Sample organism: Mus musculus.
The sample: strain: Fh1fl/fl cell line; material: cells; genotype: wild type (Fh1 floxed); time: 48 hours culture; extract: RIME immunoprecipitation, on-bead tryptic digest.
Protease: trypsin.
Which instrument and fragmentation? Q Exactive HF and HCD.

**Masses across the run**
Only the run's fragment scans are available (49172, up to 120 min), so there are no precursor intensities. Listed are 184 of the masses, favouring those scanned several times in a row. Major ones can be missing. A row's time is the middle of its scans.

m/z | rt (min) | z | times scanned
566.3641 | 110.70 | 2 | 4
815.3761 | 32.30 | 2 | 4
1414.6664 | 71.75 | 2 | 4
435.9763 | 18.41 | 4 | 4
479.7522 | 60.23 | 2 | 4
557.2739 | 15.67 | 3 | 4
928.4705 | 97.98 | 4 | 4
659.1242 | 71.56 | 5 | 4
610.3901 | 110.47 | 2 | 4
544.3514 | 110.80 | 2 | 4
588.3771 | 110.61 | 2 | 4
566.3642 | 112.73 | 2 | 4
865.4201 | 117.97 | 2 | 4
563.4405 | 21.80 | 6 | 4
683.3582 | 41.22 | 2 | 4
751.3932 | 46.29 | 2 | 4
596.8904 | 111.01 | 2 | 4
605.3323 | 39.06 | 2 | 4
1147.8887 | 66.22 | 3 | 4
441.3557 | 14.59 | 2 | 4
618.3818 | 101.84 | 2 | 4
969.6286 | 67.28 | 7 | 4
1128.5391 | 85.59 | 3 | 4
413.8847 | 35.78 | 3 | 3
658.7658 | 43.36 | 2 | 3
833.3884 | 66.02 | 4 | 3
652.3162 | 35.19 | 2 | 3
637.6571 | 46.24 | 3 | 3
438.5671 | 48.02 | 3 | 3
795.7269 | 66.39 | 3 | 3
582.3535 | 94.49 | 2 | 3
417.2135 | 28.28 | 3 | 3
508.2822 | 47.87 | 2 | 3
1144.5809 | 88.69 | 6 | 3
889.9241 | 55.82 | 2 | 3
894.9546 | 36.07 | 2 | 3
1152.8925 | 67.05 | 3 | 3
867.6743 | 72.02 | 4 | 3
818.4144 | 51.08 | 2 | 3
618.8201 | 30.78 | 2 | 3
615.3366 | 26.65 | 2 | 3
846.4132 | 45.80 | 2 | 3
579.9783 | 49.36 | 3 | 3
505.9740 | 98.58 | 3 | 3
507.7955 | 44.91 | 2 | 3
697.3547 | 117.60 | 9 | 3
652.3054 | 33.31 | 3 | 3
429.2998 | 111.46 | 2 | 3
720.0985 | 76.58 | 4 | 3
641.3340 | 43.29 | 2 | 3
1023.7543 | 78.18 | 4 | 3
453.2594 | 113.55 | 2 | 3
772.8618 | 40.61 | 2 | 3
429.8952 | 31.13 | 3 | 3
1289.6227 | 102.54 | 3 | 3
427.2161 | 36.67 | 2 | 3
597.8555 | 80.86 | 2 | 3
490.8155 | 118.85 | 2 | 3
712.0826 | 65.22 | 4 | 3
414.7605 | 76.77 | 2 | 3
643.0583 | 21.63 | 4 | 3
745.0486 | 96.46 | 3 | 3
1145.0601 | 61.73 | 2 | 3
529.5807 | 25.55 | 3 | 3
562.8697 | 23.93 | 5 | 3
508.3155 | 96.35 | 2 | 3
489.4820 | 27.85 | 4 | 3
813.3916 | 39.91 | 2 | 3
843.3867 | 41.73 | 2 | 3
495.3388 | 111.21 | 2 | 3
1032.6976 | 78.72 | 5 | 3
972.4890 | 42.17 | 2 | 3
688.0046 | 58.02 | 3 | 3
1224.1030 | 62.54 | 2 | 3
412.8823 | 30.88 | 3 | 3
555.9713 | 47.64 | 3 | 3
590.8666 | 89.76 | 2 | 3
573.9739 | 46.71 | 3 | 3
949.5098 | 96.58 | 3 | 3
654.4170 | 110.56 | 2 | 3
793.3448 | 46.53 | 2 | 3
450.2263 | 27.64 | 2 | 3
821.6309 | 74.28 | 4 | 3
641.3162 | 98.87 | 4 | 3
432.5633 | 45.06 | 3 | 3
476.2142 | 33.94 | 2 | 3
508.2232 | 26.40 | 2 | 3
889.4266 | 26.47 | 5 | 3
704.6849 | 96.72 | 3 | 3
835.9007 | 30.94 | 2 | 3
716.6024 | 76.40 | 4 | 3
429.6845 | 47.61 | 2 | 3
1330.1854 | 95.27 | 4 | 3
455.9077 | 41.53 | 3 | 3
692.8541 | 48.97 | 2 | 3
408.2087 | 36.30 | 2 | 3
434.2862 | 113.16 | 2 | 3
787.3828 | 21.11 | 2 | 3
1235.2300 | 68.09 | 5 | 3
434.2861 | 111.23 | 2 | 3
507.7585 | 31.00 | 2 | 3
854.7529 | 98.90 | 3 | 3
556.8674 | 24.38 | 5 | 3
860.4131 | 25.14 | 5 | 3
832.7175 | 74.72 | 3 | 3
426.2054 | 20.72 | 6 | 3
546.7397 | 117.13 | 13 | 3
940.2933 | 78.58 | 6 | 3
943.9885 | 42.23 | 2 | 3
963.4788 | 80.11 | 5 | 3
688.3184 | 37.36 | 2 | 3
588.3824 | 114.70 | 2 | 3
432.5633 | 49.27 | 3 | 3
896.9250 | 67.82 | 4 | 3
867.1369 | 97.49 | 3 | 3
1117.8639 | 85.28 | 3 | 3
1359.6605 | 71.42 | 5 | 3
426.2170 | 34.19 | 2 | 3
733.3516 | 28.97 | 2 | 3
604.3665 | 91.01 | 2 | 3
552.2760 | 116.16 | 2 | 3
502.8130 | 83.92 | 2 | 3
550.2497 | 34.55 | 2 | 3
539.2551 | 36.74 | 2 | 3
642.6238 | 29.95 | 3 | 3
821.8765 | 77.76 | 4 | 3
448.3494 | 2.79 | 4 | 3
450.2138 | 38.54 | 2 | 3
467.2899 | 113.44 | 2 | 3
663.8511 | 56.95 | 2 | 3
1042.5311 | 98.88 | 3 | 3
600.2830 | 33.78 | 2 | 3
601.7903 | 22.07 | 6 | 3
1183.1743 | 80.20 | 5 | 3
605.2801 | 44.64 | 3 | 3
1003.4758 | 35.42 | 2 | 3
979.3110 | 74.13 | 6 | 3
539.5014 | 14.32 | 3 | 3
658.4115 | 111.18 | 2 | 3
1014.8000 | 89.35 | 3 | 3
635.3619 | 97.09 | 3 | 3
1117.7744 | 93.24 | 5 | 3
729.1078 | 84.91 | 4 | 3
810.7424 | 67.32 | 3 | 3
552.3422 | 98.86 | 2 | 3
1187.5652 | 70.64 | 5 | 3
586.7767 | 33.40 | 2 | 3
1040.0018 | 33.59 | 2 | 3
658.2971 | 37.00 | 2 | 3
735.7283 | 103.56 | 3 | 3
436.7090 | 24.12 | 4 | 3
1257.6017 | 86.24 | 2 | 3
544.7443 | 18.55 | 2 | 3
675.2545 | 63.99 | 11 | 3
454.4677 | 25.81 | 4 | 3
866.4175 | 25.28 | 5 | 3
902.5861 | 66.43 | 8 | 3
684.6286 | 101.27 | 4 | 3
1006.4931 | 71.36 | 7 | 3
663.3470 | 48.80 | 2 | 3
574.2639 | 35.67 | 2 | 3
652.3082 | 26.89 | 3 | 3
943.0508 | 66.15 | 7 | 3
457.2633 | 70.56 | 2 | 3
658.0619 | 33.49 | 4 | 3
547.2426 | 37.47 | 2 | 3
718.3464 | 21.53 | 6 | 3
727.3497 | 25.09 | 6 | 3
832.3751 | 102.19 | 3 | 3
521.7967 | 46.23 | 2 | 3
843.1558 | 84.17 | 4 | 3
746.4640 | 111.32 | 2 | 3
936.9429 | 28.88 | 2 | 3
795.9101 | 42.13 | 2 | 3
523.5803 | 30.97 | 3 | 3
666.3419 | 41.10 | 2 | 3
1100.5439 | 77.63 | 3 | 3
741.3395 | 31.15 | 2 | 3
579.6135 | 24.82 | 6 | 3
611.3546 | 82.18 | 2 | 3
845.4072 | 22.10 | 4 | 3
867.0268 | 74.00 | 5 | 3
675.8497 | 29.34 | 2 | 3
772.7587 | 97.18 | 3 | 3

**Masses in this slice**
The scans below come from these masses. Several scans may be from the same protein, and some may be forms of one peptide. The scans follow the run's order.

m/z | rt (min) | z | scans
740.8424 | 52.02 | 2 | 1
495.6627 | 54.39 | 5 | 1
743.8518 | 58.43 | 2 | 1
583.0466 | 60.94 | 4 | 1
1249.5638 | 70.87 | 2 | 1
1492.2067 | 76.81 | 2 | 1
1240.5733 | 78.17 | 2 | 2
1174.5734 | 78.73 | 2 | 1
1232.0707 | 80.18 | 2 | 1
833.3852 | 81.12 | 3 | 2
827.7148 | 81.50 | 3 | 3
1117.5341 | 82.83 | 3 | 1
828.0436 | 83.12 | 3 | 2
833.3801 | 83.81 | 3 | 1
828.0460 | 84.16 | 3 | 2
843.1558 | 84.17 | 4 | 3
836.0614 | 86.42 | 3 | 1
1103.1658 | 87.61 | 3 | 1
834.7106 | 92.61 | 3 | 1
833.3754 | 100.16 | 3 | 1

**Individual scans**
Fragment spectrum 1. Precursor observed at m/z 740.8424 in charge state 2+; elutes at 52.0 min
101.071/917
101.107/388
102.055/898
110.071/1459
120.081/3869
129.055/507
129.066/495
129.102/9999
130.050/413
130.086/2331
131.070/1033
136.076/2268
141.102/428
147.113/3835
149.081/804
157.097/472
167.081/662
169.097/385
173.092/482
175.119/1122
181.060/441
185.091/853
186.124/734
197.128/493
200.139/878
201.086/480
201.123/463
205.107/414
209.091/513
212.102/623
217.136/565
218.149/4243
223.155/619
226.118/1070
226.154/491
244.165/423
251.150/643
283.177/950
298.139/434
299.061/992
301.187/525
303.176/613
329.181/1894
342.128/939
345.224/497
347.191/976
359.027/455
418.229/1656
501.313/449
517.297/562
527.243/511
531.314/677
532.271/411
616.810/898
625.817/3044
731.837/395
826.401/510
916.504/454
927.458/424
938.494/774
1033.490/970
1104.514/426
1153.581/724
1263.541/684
Fragment ions: none made
Sequences that fit: not identified

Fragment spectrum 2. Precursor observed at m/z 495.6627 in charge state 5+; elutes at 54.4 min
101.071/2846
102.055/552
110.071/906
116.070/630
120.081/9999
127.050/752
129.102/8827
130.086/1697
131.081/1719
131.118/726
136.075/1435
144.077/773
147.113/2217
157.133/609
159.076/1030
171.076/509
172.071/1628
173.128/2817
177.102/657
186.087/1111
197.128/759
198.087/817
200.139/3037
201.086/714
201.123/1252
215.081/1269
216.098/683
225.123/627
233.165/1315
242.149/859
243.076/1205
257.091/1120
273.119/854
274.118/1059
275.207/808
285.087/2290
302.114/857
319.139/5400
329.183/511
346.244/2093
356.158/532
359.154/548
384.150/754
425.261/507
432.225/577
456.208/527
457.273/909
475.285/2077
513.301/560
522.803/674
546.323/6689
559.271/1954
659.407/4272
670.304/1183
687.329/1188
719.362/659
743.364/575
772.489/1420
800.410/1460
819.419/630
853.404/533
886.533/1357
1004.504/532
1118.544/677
Fragment ions:
101.071  immonium Q
102.055  immonium E
120.081  immonium F
129.102  y1-H2O
130.086  y1-NH3
131.081  int SA-CO
144.077  a2
147.113  y1
159.076  int SA
172.071  b2
173.128  int SL-CO
186.087  int AN
198.087  int QS-H2O
200.139  int AK
201.086  int AE
201.123  int SL
216.098  int QS
242.149  int IQ
273.119  int SAN
275.207  y2
302.114  b3-NH3
319.139  b3
329.183  int IQS
346.244  y3
359.154  int KDD
432.225  b4
456.208  int KDDP
457.273  y4-H2O
475.285  y4
522.803  y10^2+
546.323  y5
659.407  y6
743.364  b7-NH3
772.489  y7
886.533  y8
1118.544  b10
Sequences that fit: {"NGFIQSLKDDPSQSANLLAEAKK": "99%"}

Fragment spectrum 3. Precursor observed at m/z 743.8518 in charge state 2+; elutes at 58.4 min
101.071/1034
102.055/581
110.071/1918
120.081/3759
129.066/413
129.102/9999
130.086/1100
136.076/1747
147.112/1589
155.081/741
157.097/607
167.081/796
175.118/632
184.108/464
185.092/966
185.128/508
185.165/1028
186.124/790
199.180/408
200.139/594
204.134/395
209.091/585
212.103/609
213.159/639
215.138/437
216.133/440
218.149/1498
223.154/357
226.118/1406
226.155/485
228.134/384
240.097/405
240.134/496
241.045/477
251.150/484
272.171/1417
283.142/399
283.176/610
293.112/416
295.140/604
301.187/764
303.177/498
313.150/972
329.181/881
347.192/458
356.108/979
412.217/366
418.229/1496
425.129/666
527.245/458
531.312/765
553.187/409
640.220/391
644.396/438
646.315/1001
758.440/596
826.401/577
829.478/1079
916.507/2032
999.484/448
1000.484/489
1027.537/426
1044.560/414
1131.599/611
Fragment ions:
101.071  immonium Q
102.055  immonium E
129.102  y1-H2O
130.086  y1-NH3
147.112  y1
200.139  y2-H2O
218.149  y2
241.045  b2-H2O
295.140  int PSQ-H2O
313.150  int PSQ
329.181  y3-H2O
347.192  y3
356.108  b3
418.229  y4
425.129  b4-H2O
531.312  y5
553.187  b5-H2O
640.220  b6-H2O
644.396  y6
758.440  y7
829.478  y8
916.507  y9
1027.537  y10-NH3
1044.560  y10
1131.599  y11
Sequences that fit: {"[Formyl]-DDPSQSANLLAEAK": "85%"}

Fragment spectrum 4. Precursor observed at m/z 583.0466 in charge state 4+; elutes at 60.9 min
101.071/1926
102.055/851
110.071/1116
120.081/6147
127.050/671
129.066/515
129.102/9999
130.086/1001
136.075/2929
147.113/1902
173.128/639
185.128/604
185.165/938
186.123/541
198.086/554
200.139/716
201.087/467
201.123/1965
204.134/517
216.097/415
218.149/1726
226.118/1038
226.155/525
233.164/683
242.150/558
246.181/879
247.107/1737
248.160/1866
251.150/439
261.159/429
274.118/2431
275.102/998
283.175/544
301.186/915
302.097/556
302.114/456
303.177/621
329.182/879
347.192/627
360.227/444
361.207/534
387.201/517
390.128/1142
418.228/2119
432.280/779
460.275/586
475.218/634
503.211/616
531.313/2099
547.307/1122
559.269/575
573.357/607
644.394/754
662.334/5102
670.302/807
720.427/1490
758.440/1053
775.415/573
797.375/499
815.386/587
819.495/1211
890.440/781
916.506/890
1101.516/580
Fragment ions:
101.071  immonium Q
102.055  immonium E
120.081  immonium F
127.050  a2
129.102  y1-H2O
130.086  y1-NH3
147.113  y1
200.139  y2-H2O
201.123  y2-NH3
218.149  y2
274.118  a3
302.114  b3
329.182  y3-H2O
347.192  y3
418.228  y4
531.313  y5
644.394  y6
758.440  y7
916.506  y9
1101.516  b10
Sequences that fit: {"N[Ammonia-loss]GFIQSLKDDPSQSANLLAEAK": "30%"}

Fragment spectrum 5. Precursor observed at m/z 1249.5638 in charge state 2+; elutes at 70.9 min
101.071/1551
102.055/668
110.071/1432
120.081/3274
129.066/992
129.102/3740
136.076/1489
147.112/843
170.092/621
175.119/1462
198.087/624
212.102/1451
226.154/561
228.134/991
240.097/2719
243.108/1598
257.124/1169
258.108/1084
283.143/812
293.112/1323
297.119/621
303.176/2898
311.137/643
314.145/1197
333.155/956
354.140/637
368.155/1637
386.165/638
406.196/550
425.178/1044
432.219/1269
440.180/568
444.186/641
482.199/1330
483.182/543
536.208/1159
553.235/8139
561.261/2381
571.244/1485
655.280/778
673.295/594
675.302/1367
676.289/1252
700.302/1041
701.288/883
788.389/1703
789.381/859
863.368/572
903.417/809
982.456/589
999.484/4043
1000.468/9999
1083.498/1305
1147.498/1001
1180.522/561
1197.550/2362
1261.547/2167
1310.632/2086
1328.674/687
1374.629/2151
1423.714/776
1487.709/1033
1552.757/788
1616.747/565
Fragment ions:
101.071  immonium Q
102.055  a1
120.081  immonium F
136.076  immonium Y
175.119  y1
228.134  int LN
240.097  b2-H2O
243.108  int QN
257.124  int QQ
258.108  b2
283.143  int FY-CO
293.112  int YE
303.176  y2
311.137  int FY
314.145  int QNA
333.155  int NAF
368.155  b3-H2O
386.165  b3
406.196  int YEI
432.219  y3
440.180  int FYE
482.199  b4-H2O
483.182  b4-NH3
553.235  b5-H2O
561.261  y4
571.244  b5
675.302  y5
700.302  b6-H2O
701.288  b6-NH3
788.389  y6
863.368  b7-H2O
903.417  y7
982.456  y8-H2O
1000.468  y8
1083.498  y9-CH4SO
1147.498  y9
1197.550  y10-CH4SO
1261.547  y10
1310.632  y11-CH4SO
1374.629  y11
1423.714  y12-CH4SO
1487.709  y12
1552.757  y13-CH4SO
1616.747  y13
Sequences that fit: {"EQQNAFYEILNM[Oxidation]PN[Deamidated]LNEEQR at M+1": "90%"}

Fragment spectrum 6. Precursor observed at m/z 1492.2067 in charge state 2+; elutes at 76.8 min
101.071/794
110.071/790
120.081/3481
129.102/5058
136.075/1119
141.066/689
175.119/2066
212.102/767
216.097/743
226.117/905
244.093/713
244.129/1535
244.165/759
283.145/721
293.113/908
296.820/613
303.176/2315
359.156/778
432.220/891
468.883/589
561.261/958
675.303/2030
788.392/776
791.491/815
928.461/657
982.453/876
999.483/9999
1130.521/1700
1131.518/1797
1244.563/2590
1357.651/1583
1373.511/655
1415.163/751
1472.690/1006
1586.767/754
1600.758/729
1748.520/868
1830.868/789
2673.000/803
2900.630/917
Fragment ions:
101.071  immonium Q
120.081  immonium F
136.075  immonium Y
175.119  y1
212.102  int PN
216.097  int NE-CO
244.093  int NE
293.113  int YE
303.176  y2
432.220  y3
561.261  y4
675.303  y5
788.392  y6
982.453  y8-NH3
999.483  y8
1130.521  y9
1131.518  y9 13C
1244.563  y10
1357.651  y11
Sequences that fit: {"NFNKEQQNAFYEILNMPNLNEEQR": "90%"}

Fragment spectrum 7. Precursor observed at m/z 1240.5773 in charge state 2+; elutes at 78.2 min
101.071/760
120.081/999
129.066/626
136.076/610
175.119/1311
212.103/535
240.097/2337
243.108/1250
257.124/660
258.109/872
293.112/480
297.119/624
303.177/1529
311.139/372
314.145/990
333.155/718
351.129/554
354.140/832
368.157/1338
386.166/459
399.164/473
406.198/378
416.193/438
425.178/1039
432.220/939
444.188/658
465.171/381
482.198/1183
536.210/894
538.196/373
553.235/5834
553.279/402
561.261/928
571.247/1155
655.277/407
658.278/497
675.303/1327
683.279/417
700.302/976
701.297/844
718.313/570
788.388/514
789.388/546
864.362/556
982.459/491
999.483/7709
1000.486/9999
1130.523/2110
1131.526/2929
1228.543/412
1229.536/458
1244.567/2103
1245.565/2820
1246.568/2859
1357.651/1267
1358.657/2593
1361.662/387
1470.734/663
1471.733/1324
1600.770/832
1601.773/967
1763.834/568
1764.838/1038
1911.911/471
Against scan 6, the neutral mass is about 503.26 Da lighter. The peaks in common include that scan's y3, y4, y5, y6, y8, y9, y10 and y11.
Fragment ions:
101.071  immonium Q
120.081  immonium F
136.076  immonium Y
175.119  y1
212.103  int PN
240.097  b2-H2O
243.108  int QN
257.124  int QQ
258.109  b2
293.112  int YE
303.177  y2
311.139  int FY
314.145  int QNA
333.155  int NAF
368.157  b3-H2O
386.166  b3
406.198  int YEI
432.220  y3
482.198  b4-H2O
553.235  b5-H2O
561.261  y4
571.247  b5
658.278  y5-NH3
675.303  y5
700.302  b6-H2O
718.313  b6
788.388  y6
982.459  y8-NH3
999.483  y8
1130.523  y9
1131.526  y9 13C
1244.567  y10
1245.565  y10 13C
1246.568  y10 13C2
1357.651  y11
1470.734  y12
Sequences that fit: {"EQQNAFYEILNMPNLNEEQR": "99%"}

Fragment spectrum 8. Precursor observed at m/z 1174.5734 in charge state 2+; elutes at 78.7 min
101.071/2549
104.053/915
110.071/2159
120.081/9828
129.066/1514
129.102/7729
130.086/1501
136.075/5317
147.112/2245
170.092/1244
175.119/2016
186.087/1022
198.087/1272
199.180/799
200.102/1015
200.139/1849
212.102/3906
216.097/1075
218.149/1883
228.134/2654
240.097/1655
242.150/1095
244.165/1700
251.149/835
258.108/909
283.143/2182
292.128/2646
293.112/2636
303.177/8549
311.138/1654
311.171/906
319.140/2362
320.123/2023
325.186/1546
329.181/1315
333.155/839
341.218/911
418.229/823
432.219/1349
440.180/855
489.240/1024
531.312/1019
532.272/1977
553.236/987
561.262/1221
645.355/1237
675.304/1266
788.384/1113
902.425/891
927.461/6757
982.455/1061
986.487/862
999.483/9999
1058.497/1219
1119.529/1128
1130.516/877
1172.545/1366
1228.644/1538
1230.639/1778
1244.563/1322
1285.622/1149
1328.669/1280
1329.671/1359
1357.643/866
Fragment ions:
101.071  immonium Q
120.081  immonium F
129.102  y1-H2O
130.086  y1-NH3
147.112  y1
200.139  y2-H2O
218.149  y2
319.140  b3
329.181  y3-H2O
341.218  int NLL
418.229  y4
432.219  b4
531.312  y5
561.262  b5
986.487  b9-H2O
1119.529  b10
1228.644  y12
Sequences that fit: {"NGFIQ[Deamidated]SLKDDPSQSANLLAEAK at M+1": "75%"}

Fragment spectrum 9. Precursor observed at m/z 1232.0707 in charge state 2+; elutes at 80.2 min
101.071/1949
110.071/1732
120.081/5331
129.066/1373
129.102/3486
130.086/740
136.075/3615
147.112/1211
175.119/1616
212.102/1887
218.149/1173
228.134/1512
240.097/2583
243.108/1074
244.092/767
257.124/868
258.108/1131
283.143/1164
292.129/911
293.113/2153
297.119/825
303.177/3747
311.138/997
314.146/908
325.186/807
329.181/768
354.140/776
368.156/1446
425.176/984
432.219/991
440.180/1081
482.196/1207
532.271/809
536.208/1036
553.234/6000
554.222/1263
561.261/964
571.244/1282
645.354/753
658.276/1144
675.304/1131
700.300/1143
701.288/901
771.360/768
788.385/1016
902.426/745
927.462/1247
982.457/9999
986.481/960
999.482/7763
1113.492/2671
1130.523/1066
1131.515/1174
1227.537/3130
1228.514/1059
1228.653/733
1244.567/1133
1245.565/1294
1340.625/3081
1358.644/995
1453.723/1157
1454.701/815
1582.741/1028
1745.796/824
Fragment ions: none made
Sequences that fit: unknown

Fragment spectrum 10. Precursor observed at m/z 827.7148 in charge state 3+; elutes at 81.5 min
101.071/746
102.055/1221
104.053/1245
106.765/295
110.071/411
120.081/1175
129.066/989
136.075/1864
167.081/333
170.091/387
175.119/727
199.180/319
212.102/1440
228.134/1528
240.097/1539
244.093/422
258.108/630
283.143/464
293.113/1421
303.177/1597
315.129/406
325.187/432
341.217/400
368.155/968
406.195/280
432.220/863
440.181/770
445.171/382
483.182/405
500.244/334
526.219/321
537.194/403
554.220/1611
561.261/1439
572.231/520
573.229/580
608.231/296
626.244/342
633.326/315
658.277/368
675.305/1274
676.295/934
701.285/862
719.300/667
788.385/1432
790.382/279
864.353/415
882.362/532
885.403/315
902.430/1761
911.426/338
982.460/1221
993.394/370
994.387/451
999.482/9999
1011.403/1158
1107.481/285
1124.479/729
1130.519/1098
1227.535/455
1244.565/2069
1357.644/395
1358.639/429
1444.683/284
Relative to scan 7, this peptide measures about 0.98 Da heavier. Recurring here: scan 7's y3, y4, y5, y6, y8, y9, y10 and y11. Shifted by that mass: that scan's b5 to 572.231, b6 to 719.300.
Fragment ions:
101.071  immonium Q
102.055  a1
104.053  immonium M
120.081  immonium F
136.075  immonium Y
175.119  y1
212.102  int PN
228.134  int LN
240.097  b2-H2O
244.093  int QN[Deamidated]
258.108  b2
293.113  int YE
303.177  y2
315.129  int QN[Deamidated]A
325.187  int PNL
341.217  int ILN
368.155  b3-H2O
406.195  int YEI
432.220  y3
440.181  int FYE
483.182  b4-H2O
500.244  y8^2+
554.220  b5-H2O
561.261  y4
572.231  b5
658.277  y5-NH3
675.305  y5
701.285  b6-H2O
719.300  b6
788.385  y6
864.353  b7-H2O
882.362  b7
885.403  y7-NH3
902.430  y7
982.460  y8-NH3
993.394  b8-H2O
994.387  b8-NH3
999.482  y8
1011.403  b8
1124.479  b9
1130.519  y9
1227.535  y10-NH3
1244.565  y10
1357.644  y11
1358.639  y11 13C
Sequences that fit: {"EQQN[Deamidated]AFYEILNMPNLNEEQR": "98%"}

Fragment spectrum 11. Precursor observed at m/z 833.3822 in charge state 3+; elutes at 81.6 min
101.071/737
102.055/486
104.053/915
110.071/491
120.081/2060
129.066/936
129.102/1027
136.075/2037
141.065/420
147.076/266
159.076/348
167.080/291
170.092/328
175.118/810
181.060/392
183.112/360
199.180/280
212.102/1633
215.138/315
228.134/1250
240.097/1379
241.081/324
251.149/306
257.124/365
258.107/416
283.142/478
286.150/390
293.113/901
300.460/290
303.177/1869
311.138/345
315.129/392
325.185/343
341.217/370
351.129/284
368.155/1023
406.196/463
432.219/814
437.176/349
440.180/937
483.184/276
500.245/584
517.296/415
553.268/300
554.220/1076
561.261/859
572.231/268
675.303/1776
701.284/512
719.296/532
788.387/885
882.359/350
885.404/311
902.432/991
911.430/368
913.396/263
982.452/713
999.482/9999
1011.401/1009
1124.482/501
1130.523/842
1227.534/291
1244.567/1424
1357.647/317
Fragment ions:
101.071  immonium Q
102.055  a1
104.053  immonium M
120.081  immonium F
136.075  immonium Y
175.118  y1
212.102  int PN
228.134  int LN
240.097  b2-H2O
241.081  b2-NH3
257.124  int QQ
258.107  b2
283.142  int FY-CO
286.150  y2-NH3
293.113  int YE
303.177  y2
311.138  int FY
315.129  int QN[Deamidated]A
325.185  int PNL
341.217  int ILN
368.155  b3-H2O
406.196  int YEI
432.219  y3
440.180  int FYE
483.184  b4-H2O
500.245  y8^2+
554.220  b5-H2O
561.261  y4
572.231  b5
675.303  y5
701.284  b6-H2O
719.296  b6
788.387  y6
882.359  b7
885.404  y7-NH3
902.432  y7
982.452  y8-NH3
999.482  y8
1011.401  b8
1124.482  b9
Sequences that fit: {"EQQN[Deamidated]AFYEILNM[Oxidation]PNLNEEQR at M+1": "85%"}

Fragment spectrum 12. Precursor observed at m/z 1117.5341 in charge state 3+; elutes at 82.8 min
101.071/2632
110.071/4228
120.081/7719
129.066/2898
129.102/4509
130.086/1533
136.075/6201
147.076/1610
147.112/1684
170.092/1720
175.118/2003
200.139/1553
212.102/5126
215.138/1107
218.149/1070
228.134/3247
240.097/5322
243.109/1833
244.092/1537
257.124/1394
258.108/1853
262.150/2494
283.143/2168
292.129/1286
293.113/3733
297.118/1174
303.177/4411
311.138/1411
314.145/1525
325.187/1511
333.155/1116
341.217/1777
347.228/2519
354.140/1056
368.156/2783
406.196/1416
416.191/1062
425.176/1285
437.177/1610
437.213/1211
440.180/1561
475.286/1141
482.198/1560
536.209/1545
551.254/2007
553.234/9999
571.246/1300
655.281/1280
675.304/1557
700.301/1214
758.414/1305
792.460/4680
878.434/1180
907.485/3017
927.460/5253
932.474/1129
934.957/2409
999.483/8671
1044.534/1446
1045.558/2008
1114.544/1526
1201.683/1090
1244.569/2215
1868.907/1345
Fragment ions:
101.071  immonium Q
120.081  immonium F
129.102  y1-H2O
130.086  y1-NH3
136.075  immonium Y
147.112  y1
240.097  b2-H2O
258.108  b2
314.145  int QNA
325.187  int PNL
333.155  int NAF
341.217  int ILN
347.228  y3
368.156  b3-H2O
406.196  int YEI
440.180  int FYE
475.286  y4
482.198  b4-H2O
553.234  b5-H2O
571.246  b5
700.301  b6-H2O
792.460  y7
878.434  y15-NH3^2+
Sequences that fit: {"EQQNAFYEILNMPNLNEEQRN[Ammonia-loss]GFIQSLK": "15%", "EQQNAFYEILN[Ammonia-loss]MPNLNEEQRNGFIQSLK": "5%", "EQQNAFYEILNMPN[Ammonia-loss]LNEEQRNGFIQSLK": "5%", "EQQNAFYEILNMPNLN[Ammonia-loss]EEQRNGFIQSLK": "5%"}
Too few site-determining ions to place the modification firmly.

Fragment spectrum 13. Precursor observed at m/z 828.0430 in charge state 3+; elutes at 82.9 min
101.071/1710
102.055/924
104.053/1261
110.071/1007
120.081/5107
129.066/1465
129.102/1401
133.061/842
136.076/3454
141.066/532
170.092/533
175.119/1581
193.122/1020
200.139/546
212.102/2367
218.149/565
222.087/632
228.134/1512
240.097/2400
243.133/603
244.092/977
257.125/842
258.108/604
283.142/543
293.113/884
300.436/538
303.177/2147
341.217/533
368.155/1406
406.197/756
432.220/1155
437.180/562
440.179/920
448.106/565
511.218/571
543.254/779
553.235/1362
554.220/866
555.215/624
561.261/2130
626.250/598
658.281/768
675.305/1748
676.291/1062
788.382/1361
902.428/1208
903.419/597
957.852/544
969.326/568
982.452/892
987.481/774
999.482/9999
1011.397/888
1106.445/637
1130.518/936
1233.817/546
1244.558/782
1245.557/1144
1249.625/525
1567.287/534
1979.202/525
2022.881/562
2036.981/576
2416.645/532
Fragment ions:
101.071  immonium Q
102.055  a1
104.053  immonium M
120.081  immonium F
136.076  immonium Y
175.119  y1
200.139  int NL-CO
212.102  int PN
228.134  int NL
240.097  b2-H2O
243.133  int EI
244.092  int QN[Deamidated]
257.125  int QQ
258.108  b2
293.113  int YE
303.177  y2
368.155  b3-H2O
406.197  int YEI
432.220  y3
440.179  int FYE
511.218  int AFYE
543.254  y4-H2O
554.220  b5-H2O
561.261  y4
658.281  y5-NH3
675.305  y5
788.382  y6
902.428  y7
982.452  y8-NH3
999.482  y8
1011.397  b8
1130.518  y9
1245.557  y10
Sequences that fit: {"EQQN[Deamidated]AFYEILN[Deamidated]MPNLNEEQR": "50%", "EQQNAFYEILN[Deamidated]MPNLNEEQR at M+1": "30%"}

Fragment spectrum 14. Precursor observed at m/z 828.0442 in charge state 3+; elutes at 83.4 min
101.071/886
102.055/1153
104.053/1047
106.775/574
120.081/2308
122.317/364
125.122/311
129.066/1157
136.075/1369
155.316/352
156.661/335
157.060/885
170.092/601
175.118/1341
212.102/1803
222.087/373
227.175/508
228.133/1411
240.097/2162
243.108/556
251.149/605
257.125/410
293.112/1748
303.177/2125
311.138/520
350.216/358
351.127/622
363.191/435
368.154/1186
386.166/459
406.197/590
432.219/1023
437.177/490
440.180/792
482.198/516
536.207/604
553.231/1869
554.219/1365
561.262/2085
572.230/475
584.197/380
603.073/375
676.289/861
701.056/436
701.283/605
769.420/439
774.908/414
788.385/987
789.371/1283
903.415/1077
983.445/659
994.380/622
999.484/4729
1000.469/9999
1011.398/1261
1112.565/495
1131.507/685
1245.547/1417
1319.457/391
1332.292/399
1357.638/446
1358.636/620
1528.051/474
Compared with scan 10, this peptide measures about 0.99 Da heavier. Recurring here: that scan's b5, b8, y1, y2, y3 and y4. Shifted by that mass: that scan's y5 to 676.289, y6 to 789.371, y7 to 903.415, y8 to 1000.469, y9 to 1131.507.
Fragment ions:
101.071  immonium Q
102.055  a1
104.053  immonium M
120.081  immonium F
136.075  immonium Y
175.118  y1
212.102  int PN
227.175  int IL
228.133  int LN
240.097  b2-H2O
257.125  int QQ
293.112  int YE
303.177  y2
311.138  int FY
368.154  b3-H2O
386.166  b3
406.197  int YEI
432.219  y3
440.180  int FYE
554.219  b5-H2O
561.262  y4
572.230  b5
676.289  y5
701.283  b6-H2O
789.371  y6
903.415  y7
983.445  y8-NH3
994.380  b8-NH3
1000.469  y8
1011.398  b8
1131.507  y9
1245.547  y10
1358.636  y11
Sequences that fit: {"EQQN[Deamidated]AFYEILNMPNLN[Deamidated]EEQR": "65%"}

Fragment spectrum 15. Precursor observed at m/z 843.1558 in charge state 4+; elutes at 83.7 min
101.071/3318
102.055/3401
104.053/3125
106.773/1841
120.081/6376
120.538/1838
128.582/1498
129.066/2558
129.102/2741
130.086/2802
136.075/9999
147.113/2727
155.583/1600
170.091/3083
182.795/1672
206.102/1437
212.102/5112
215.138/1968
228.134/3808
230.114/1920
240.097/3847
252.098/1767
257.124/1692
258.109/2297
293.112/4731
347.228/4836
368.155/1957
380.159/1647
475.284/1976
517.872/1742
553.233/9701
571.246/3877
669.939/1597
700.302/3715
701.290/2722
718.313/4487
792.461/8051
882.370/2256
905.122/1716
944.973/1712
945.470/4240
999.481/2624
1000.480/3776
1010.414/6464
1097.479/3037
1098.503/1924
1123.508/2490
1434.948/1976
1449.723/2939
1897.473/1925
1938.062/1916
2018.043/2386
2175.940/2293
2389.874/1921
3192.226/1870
Fragment ions:
101.071  immonium Q
102.055  a1
104.053  immonium M
120.081  immonium F
129.102  y1-H2O
130.086  y1-NH3
136.075  immonium Y
147.113  y1
228.134  int LN
230.114  a2
240.097  b2-H2O
257.124  int QQ
258.109  b2
293.112  int YE
347.228  y3
368.155  b3-H2O
475.284  y4
553.233  b5-H2O
571.246  b5
700.302  b6-H2O
701.290  b6-NH3
718.313  b6
792.461  y7
944.973  y16^2+
1010.414  b8
1123.508  b9
1449.723  y12
Sequences that fit: {"EQQNAFYEILNMPN[Deamidated]LNEEQRN[Deamidated]GFIQSLK": "40%", "EQQNAFYEILNMPNLN[Deamidated]EEQRN[Deamidated]GFIQSLK": "35%"}
Too few site-determining ions to place the modification firmly.

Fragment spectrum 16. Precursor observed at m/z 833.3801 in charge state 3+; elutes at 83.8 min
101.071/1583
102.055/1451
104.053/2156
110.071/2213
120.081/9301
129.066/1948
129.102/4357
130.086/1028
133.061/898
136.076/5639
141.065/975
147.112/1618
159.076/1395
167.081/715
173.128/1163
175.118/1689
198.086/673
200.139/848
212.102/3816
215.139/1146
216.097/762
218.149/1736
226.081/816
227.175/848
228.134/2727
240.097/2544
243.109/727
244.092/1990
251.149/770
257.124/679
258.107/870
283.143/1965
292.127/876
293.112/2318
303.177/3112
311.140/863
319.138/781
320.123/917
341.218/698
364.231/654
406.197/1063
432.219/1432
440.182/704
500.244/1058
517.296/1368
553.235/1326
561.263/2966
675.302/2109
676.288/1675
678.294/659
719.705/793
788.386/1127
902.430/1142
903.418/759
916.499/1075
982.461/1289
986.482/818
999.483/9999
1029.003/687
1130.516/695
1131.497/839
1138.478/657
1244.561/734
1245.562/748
Fragment ions:
101.071  immonium Q
102.055  a1
104.053  immonium M
120.081  immonium F
136.076  immonium Y
175.118  y1
200.139  int NL-CO
212.102  int PN
216.097  int NE-CO
226.081  int NE-H2O
227.175  int IL
228.134  int NL
240.097  b2-H2O
243.109  int QN
244.092  int NE
257.124  int QQ
258.107  b2
283.143  int FY-CO
293.112  int YE
303.177  y2
311.140  int FY
406.197  int YEI
432.219  y3
440.182  int FYE
500.244  y8^2+
553.235  b5-H2O
561.263  y4
675.302  y5
788.386  y6
902.430  y7
982.461  y8-NH3
999.483  y8
Sequences that fit: {"EQQNAFYEILN[Deamidated]M[Oxidation]PNLNEEQR at M+1": "90%"}

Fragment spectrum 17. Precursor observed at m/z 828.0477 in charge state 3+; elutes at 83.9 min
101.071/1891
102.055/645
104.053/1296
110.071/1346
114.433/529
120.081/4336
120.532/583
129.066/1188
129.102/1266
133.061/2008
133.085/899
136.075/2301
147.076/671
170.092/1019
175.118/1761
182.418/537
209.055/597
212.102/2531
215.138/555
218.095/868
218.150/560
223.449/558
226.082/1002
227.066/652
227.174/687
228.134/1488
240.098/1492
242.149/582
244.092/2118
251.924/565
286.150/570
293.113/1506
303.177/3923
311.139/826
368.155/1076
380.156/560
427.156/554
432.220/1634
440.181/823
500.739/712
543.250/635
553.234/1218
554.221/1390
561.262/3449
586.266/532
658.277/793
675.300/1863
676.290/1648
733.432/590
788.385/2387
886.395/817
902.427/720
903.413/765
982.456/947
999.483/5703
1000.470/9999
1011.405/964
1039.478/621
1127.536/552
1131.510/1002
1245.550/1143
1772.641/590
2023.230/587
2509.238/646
Fragment ions:
101.071  immonium Q
102.055  a1
104.053  immonium M
120.081  immonium F
136.075  immonium Y
175.118  y1
226.082  int NE-H2O
227.174  int IL
228.134  int LN
240.098  b2-H2O
244.092  int NE
286.150  y2-NH3
293.113  int YE
303.177  y2
311.139  int FY
368.155  b3-H2O
432.220  y3
440.181  int FYE
500.739  y8^2+
543.250  y4-H2O
553.234  b5-H2O
554.221  b5-NH3
561.262  y4
658.277  y5-NH3
675.300  y5
788.385  y6
886.395  y7-NH3
903.413  y7
982.456  y8-H2O
1000.470  y8
1039.478  y17-H2O^2+
1131.510  y9
1245.550  y10
Sequences that fit: {"EQQNAFYEILNMPN[Deamidated]LNEEQR at M+1": "70%", "EQQN[Deamidated]AFYEILNMPN[Deamidated]LNEEQR": "15%"}

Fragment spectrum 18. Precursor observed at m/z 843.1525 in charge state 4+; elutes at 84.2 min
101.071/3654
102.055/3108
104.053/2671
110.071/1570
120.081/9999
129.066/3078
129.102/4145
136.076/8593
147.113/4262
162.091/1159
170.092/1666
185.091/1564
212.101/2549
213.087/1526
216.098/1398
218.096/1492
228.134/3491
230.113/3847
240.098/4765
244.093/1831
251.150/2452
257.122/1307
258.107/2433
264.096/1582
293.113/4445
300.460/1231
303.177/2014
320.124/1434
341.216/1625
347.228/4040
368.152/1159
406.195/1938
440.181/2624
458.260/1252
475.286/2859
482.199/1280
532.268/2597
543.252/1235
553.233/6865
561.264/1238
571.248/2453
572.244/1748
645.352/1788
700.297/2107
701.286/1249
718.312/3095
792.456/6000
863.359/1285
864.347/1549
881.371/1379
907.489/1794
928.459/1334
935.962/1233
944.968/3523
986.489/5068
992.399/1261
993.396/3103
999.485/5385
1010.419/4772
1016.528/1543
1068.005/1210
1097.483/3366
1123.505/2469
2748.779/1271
Fragment ions:
101.071  immonium Q
102.055  a1
104.053  immonium M
120.081  immonium F
129.102  y1-H2O
136.076  immonium Y
147.113  y1
185.091  int PN[Deamidated]-CO
213.087  int PN[Deamidated]
216.098  int QS
228.134  int LN
230.113  a2
240.098  b2-H2O
244.093  int NE
257.122  int QQ
258.107  b2
293.113  int YE
320.124  int N[Deamidated]GF
341.216  int ILN
347.228  y3
368.152  b3-H2O
406.195  int YEI
440.181  int FYE
458.260  y4-NH3
475.286  y4
482.199  b4-H2O
543.252  a5
553.233  b5-H2O
571.248  b5
700.297  b6-H2O
701.286  b6-NH3
718.312  b6
792.456  y7
863.359  b7-H2O
864.347  b7-NH3
881.371  b7
907.489  y8
935.962  y16-H2O^2+
944.968  y16^2+
992.399  b8-H2O
993.396  b8-NH3
1010.419  b8
1123.505  b9
Sequences that fit: {"EQQNAFYEILNMPN[Deamidated]LNEEQRN[Deamidated]GFIQSLK": "35%", "EQQNAFYEILNMPNLN[Deamidated]EEQRN[Deamidated]GFIQSLK": "30%", "EQQNAFYEILNMPNLNEEQ[Deamidated]RN[Deamidated]GFIQSLK": "15%", "EQQNAFYEILNMPNLNEEQR[Deamidated]N[Deamidated]GFIQSLK": "5%"}
Too few site-determining ions to place the modification firmly.

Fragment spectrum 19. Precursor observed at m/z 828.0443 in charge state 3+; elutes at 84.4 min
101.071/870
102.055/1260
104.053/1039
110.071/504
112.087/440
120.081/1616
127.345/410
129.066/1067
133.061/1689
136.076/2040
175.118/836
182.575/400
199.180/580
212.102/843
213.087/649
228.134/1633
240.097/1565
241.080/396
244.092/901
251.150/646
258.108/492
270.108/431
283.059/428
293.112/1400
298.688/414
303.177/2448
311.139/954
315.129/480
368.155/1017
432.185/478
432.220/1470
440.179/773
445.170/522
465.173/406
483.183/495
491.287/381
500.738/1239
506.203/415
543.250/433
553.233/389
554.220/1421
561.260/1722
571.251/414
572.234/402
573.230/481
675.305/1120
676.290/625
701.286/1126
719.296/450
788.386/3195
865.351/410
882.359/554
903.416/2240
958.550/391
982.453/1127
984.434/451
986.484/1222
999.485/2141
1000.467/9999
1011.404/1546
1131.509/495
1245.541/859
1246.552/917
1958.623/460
Compared with scan 10, this peptide measures about 0.99 Da heavier. Shared peaks include scan 10's b7, b8, y1, y2, y3, y4, y5 and y6. Moved by the same mass, divided by the ion's charge: that scan's y7 to 903.416, y8 to 1000.467, y8^2+ to 500.738, y9 to 1131.509, y10 to 1245.541.
Fragment ions:
101.071  immonium Q
102.055  a1
104.053  immonium M
112.087  immonium R-NH3
120.081  immonium F
136.076  immonium Y
175.118  y1
213.087  int PN[Deamidated]
228.134  int LN
240.097  b2-H2O
241.080  b2-NH3
244.092  int QN[Deamidated]
258.108  b2
293.112  int YE
303.177  y2
311.139  int FY
315.129  int QN[Deamidated]A
368.155  b3-H2O
432.220  y3
440.179  int FYE
483.183  b4-H2O
500.738  y8^2+
543.250  y4-H2O
554.220  b5-H2O
561.260  y4
572.234  b5
675.305  y5
701.286  b6-H2O
719.296  b6
788.386  y6
882.359  b7
903.416  y7
982.453  y8-H2O
1000.467  y8
1011.404  b8
1131.509  y9
1245.541  y10
1246.552  y10 13C
Sequences that fit: {"EQQN[Deamidated]AFYEILNMPN[Deamidated]LNEEQR": "95%"}

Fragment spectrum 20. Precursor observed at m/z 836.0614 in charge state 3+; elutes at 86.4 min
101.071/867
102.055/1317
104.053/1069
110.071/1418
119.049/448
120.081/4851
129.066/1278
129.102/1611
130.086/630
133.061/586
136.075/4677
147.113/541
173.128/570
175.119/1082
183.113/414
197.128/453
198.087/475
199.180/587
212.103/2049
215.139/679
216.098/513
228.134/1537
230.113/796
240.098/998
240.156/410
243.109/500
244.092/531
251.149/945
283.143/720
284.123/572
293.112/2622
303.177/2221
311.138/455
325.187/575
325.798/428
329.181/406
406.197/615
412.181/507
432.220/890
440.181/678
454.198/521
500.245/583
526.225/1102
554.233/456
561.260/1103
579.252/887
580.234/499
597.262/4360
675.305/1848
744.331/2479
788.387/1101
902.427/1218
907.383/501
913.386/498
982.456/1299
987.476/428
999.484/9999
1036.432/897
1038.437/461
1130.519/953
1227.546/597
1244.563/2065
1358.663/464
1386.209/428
Relative to scan 7, the neutral mass is about 26.02 Da heavier. Shared peaks include that scan's y2, y3, y4, y5, y6, y8, y9 and y10. Shifted by that mass: that scan's b2 to 284.123, b3 to 412.181, b5 to 597.262, b6 to 744.331.
Fragment ions:
101.071  immonium Q
102.055  immonium E
104.053  immonium M
120.081  immonium F
136.075  immonium Y
175.119  y1
212.103  int PN
216.098  int NE-CO
228.134  int LN
243.109  int QN
244.092  int NE
283.143  int FY-CO
284.123  b2
293.112  int YE
303.177  y2
311.138  int FY
325.187  int PNL
406.197  int YEI
412.181  b3
432.220  y3
440.181  int FYE
500.245  y8^2+
526.225  b4
561.260  y4
579.252  b5-H2O
580.234  b5-NH3
597.262  b5
675.305  y5
744.331  b6
788.387  y6
902.427  y7
907.383  b7
982.456  y8-NH3
999.484  y8
1036.432  b8
1130.519  y9
1227.546  y10-NH3
1244.563  y10
Sequences that fit: {"[Delta:H(2)C(2)]-EQQNAFYEILNMPNLNEEQR": "90%"}

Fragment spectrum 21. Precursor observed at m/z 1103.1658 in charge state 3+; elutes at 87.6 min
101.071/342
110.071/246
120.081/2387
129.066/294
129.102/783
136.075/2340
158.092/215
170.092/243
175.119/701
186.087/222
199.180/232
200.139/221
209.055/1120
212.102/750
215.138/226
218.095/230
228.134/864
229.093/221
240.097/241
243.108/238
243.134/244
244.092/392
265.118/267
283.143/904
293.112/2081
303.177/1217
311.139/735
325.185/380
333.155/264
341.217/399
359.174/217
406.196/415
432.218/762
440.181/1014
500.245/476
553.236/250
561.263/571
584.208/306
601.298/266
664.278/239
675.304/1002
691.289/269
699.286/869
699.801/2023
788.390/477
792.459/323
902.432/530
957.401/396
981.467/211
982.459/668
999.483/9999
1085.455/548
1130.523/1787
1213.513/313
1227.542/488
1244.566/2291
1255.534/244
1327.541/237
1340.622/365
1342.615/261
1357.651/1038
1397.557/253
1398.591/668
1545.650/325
Against scan 6, this peptide measures about 324.08 Da heavier. The peaks in common include scan 6's y3, y4, y5, y6, y8, y9, y10 and y11.
Fragment ions:
101.071  immonium Q
120.081  immonium F
136.075  immonium Y
158.092  y1-NH3
175.119  y1
186.087  int NA
200.139  int LN-CO
212.102  int PN
215.138  int EI-CO
228.134  int LN
229.093  int NN
243.108  int QN
243.134  int EI
244.092  int NE
265.118  int YE-CO
283.143  int FY-CO
293.112  int YE
303.177  y2
311.139  int FY
325.185  int PNL
333.155  int NAF
341.217  int ILN
359.174  int LNM
406.196  int YEI
432.218  y3
440.181  int FYE
500.245  y8^2+
561.263  y4
675.304  y5
788.390  y6
902.432  y7
981.467  y8-H2O
982.459  y8-NH3
999.483  y8
1130.523  y9
1227.542  y10-NH3
1244.566  y10
1340.622  y11-NH3
1357.651  y11
Sequences that fit: {"ADNNFNKEQQNAFYEILNMPNLNEEQR plus an aluminium ion in place of three protons (+23.958 Da), site not determined": "90%"}

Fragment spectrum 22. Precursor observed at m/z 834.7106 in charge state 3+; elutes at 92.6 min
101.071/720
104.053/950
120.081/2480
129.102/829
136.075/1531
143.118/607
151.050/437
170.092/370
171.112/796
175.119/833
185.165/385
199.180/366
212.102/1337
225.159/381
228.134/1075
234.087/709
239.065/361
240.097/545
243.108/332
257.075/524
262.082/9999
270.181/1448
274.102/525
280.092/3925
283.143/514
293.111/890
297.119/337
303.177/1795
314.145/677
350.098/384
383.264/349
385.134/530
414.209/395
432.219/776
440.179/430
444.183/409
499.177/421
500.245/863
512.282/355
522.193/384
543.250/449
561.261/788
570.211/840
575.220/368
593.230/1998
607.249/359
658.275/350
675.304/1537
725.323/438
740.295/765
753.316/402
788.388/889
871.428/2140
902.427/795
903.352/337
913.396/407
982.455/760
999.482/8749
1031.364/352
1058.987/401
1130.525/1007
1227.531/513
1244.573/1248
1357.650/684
Compared with scan 7, the neutral mass is about 21.97 Da heavier. Recurring here: that scan's y3, y4, y5, y6, y8, y9, y10 and y11. Shifted by that mass: scan 7's b5 to 593.230, b6 to 740.295.
Fragment ions:
101.071  immonium Q
104.053  immonium M
120.081  immonium F
136.075  immonium Y
175.119  y1
212.102  int PN
228.134  int LN
243.108  int QN
262.082  b2-H2O
280.092  b2
293.111  int YE
303.177  y2
314.145  int QNA
414.209  y3-H2O
432.219  y3
440.179  int FYE
500.245  y8^2+
522.193  b4
543.250  y4-H2O
561.261  y4
575.220  b5-H2O
593.230  b5
658.275  y5-NH3
675.304  y5
740.295  b6
788.388  y6
902.427  y7
903.352  b7
982.455  y8-NH3
999.482  y8
1130.525  y9
1227.531  y10-NH3
1244.573  y10
1357.650  y11
Sequences that fit: {"EQQNAFYEILNMPNLNEEQR and a sodium ion in place of a proton (+21.982 Da), position not fixed by the fragments": "90%"}

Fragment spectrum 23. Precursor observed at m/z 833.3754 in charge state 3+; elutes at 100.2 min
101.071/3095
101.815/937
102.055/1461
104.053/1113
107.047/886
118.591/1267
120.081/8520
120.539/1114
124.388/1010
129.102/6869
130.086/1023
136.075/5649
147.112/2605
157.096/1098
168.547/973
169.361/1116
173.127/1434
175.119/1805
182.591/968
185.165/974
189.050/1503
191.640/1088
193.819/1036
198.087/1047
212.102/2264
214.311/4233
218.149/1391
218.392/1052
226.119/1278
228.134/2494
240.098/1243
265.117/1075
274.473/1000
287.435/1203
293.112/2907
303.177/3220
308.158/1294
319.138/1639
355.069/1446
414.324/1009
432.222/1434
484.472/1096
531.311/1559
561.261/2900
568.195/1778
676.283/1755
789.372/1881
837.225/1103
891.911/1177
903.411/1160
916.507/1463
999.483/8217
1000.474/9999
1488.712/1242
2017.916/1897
Fragment ions:
101.071  immonium Q
102.055  a1
104.053  immonium M
120.081  immonium F
136.075  immonium Y
175.119  y1
240.098  b2-H2O
303.177  y2
432.222  y3
561.261  y4
676.283  y5
789.372  y6
903.411  y7
1000.474  y8
1488.712  y12
Sequences that fit: {"EQQNAFYEILN[Deamidated]M[Oxidation]PNLN[Deamidated]EEQR": "35%", "EQQN[Deamidated]AFYEILNM[Oxidation]PNLN[Deamidated]EEQR": "30%", "EQQNAFYEILNM[Oxidation]PNLN[Deamidated]EEQR at M+1": "10%", "EQQ[Deamidated]NAFYEILNM[Oxidation]PNLN[Deamidated]EEQR": "10%"}

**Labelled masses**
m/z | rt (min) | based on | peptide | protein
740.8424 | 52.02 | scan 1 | unknown | -
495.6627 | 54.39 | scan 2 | NGFIQSLKDDPSQSANLLAEAKK | spa of Staphylococcus aureus, a contaminant
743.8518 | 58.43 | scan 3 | [Formyl]-DDPSQSANLLAEAK | spa of Staphylococcus aureus, a contaminant
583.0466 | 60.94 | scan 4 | N[Ammonia-loss]GFIQSLKDDPSQSANLLAEAK (only a guess) | spa of Staphylococcus aureus, a contaminant, if the peptide is right
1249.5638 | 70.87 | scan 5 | EQQNAFYEILNM[Oxidation]PN[Deamidated]LNEEQR at M+1 | spa of Staphylococcus aureus, a contaminant
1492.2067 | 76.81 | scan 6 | NFNKEQQNAFYEILNMPNLNEEQR | spa of Staphylococcus aureus, a contaminant
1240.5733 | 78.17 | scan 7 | EQQNAFYEILNMPNLNEEQR | spa of Staphylococcus aureus, a contaminant
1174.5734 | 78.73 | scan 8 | NGFIQ[Deamidated]SLKDDPSQSANLLAEAK at M+1 (uncertain) | spa of Staphylococcus aureus, a contaminant, if the peptide is right
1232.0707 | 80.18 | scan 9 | unknown | -
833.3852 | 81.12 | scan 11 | EQQN[Deamidated]AFYEILNM[Oxidation]PNLNEEQR at M+1 | spa of Staphylococcus aureus, a contaminant
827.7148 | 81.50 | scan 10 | EQQN[Deamidated]AFYEILNMPNLNEEQR | spa of Staphylococcus aureus, a contaminant
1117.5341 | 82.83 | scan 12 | EQQNAFYEILNMPNLNEEQRN[Ammonia-loss]GFIQSLK (only a guess) | spa of Staphylococcus aureus, a contaminant, if the peptide is right
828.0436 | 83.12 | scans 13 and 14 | EQQN[Deamidated]AFYEILNMPNLN[Deamidated]EEQR (uncertain) | spa of Staphylococcus aureus, a contaminant, if the peptide is right
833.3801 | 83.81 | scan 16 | EQQNAFYEILN[Deamidated]M[Oxidation]PNLNEEQR at M+1 | spa of Staphylococcus aureus, a contaminant
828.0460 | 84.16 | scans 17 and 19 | EQQN[Deamidated]AFYEILNMPN[Deamidated]LNEEQR | spa of Staphylococcus aureus, a contaminant
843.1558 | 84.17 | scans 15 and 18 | EQQNAFYEILNMPN[Deamidated]LNEEQRN[Deamidated]GFIQSLK (only a guess) | spa of Staphylococcus aureus, a contaminant, if the peptide is right
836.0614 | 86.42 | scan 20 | [Delta:H(2)C(2)]-EQQNAFYEILNMPNLNEEQR | spa of Staphylococcus aureus, a contaminant
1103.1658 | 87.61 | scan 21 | ADNNFNKEQQNAFYEILNMPNLNEEQR with an aluminium ion in place of three protons (+23.958 Da) (unlocalised) | spa of Staphylococcus aureus, a contaminant
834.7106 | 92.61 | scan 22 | EQQNAFYEILNMPNLNEEQR and a sodium ion in place of a proton (+21.982 Da), position not fixed by the fragments | spa of Staphylococcus aureus, a contaminant
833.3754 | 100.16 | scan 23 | EQQNAFYEILN[Deamidated]M[Oxidation]PNLN[Deamidated]EEQR (modification uncertain) | spa of Staphylococcus aureus, a contaminant

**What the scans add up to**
- Scans 2, 3, 5, 6, 7, 10, 11, 16, 17, 18, 19, 20, 21, 22 and 23: 6 peptides of Immunoglobulin G-binding protein A (spa, P38507, Staphylococcus aureus), a common contaminant. These scans cover residues 154-203 of its 508 residues. Scans 4, 8, 12, 13, 14 and 15 may belong here too.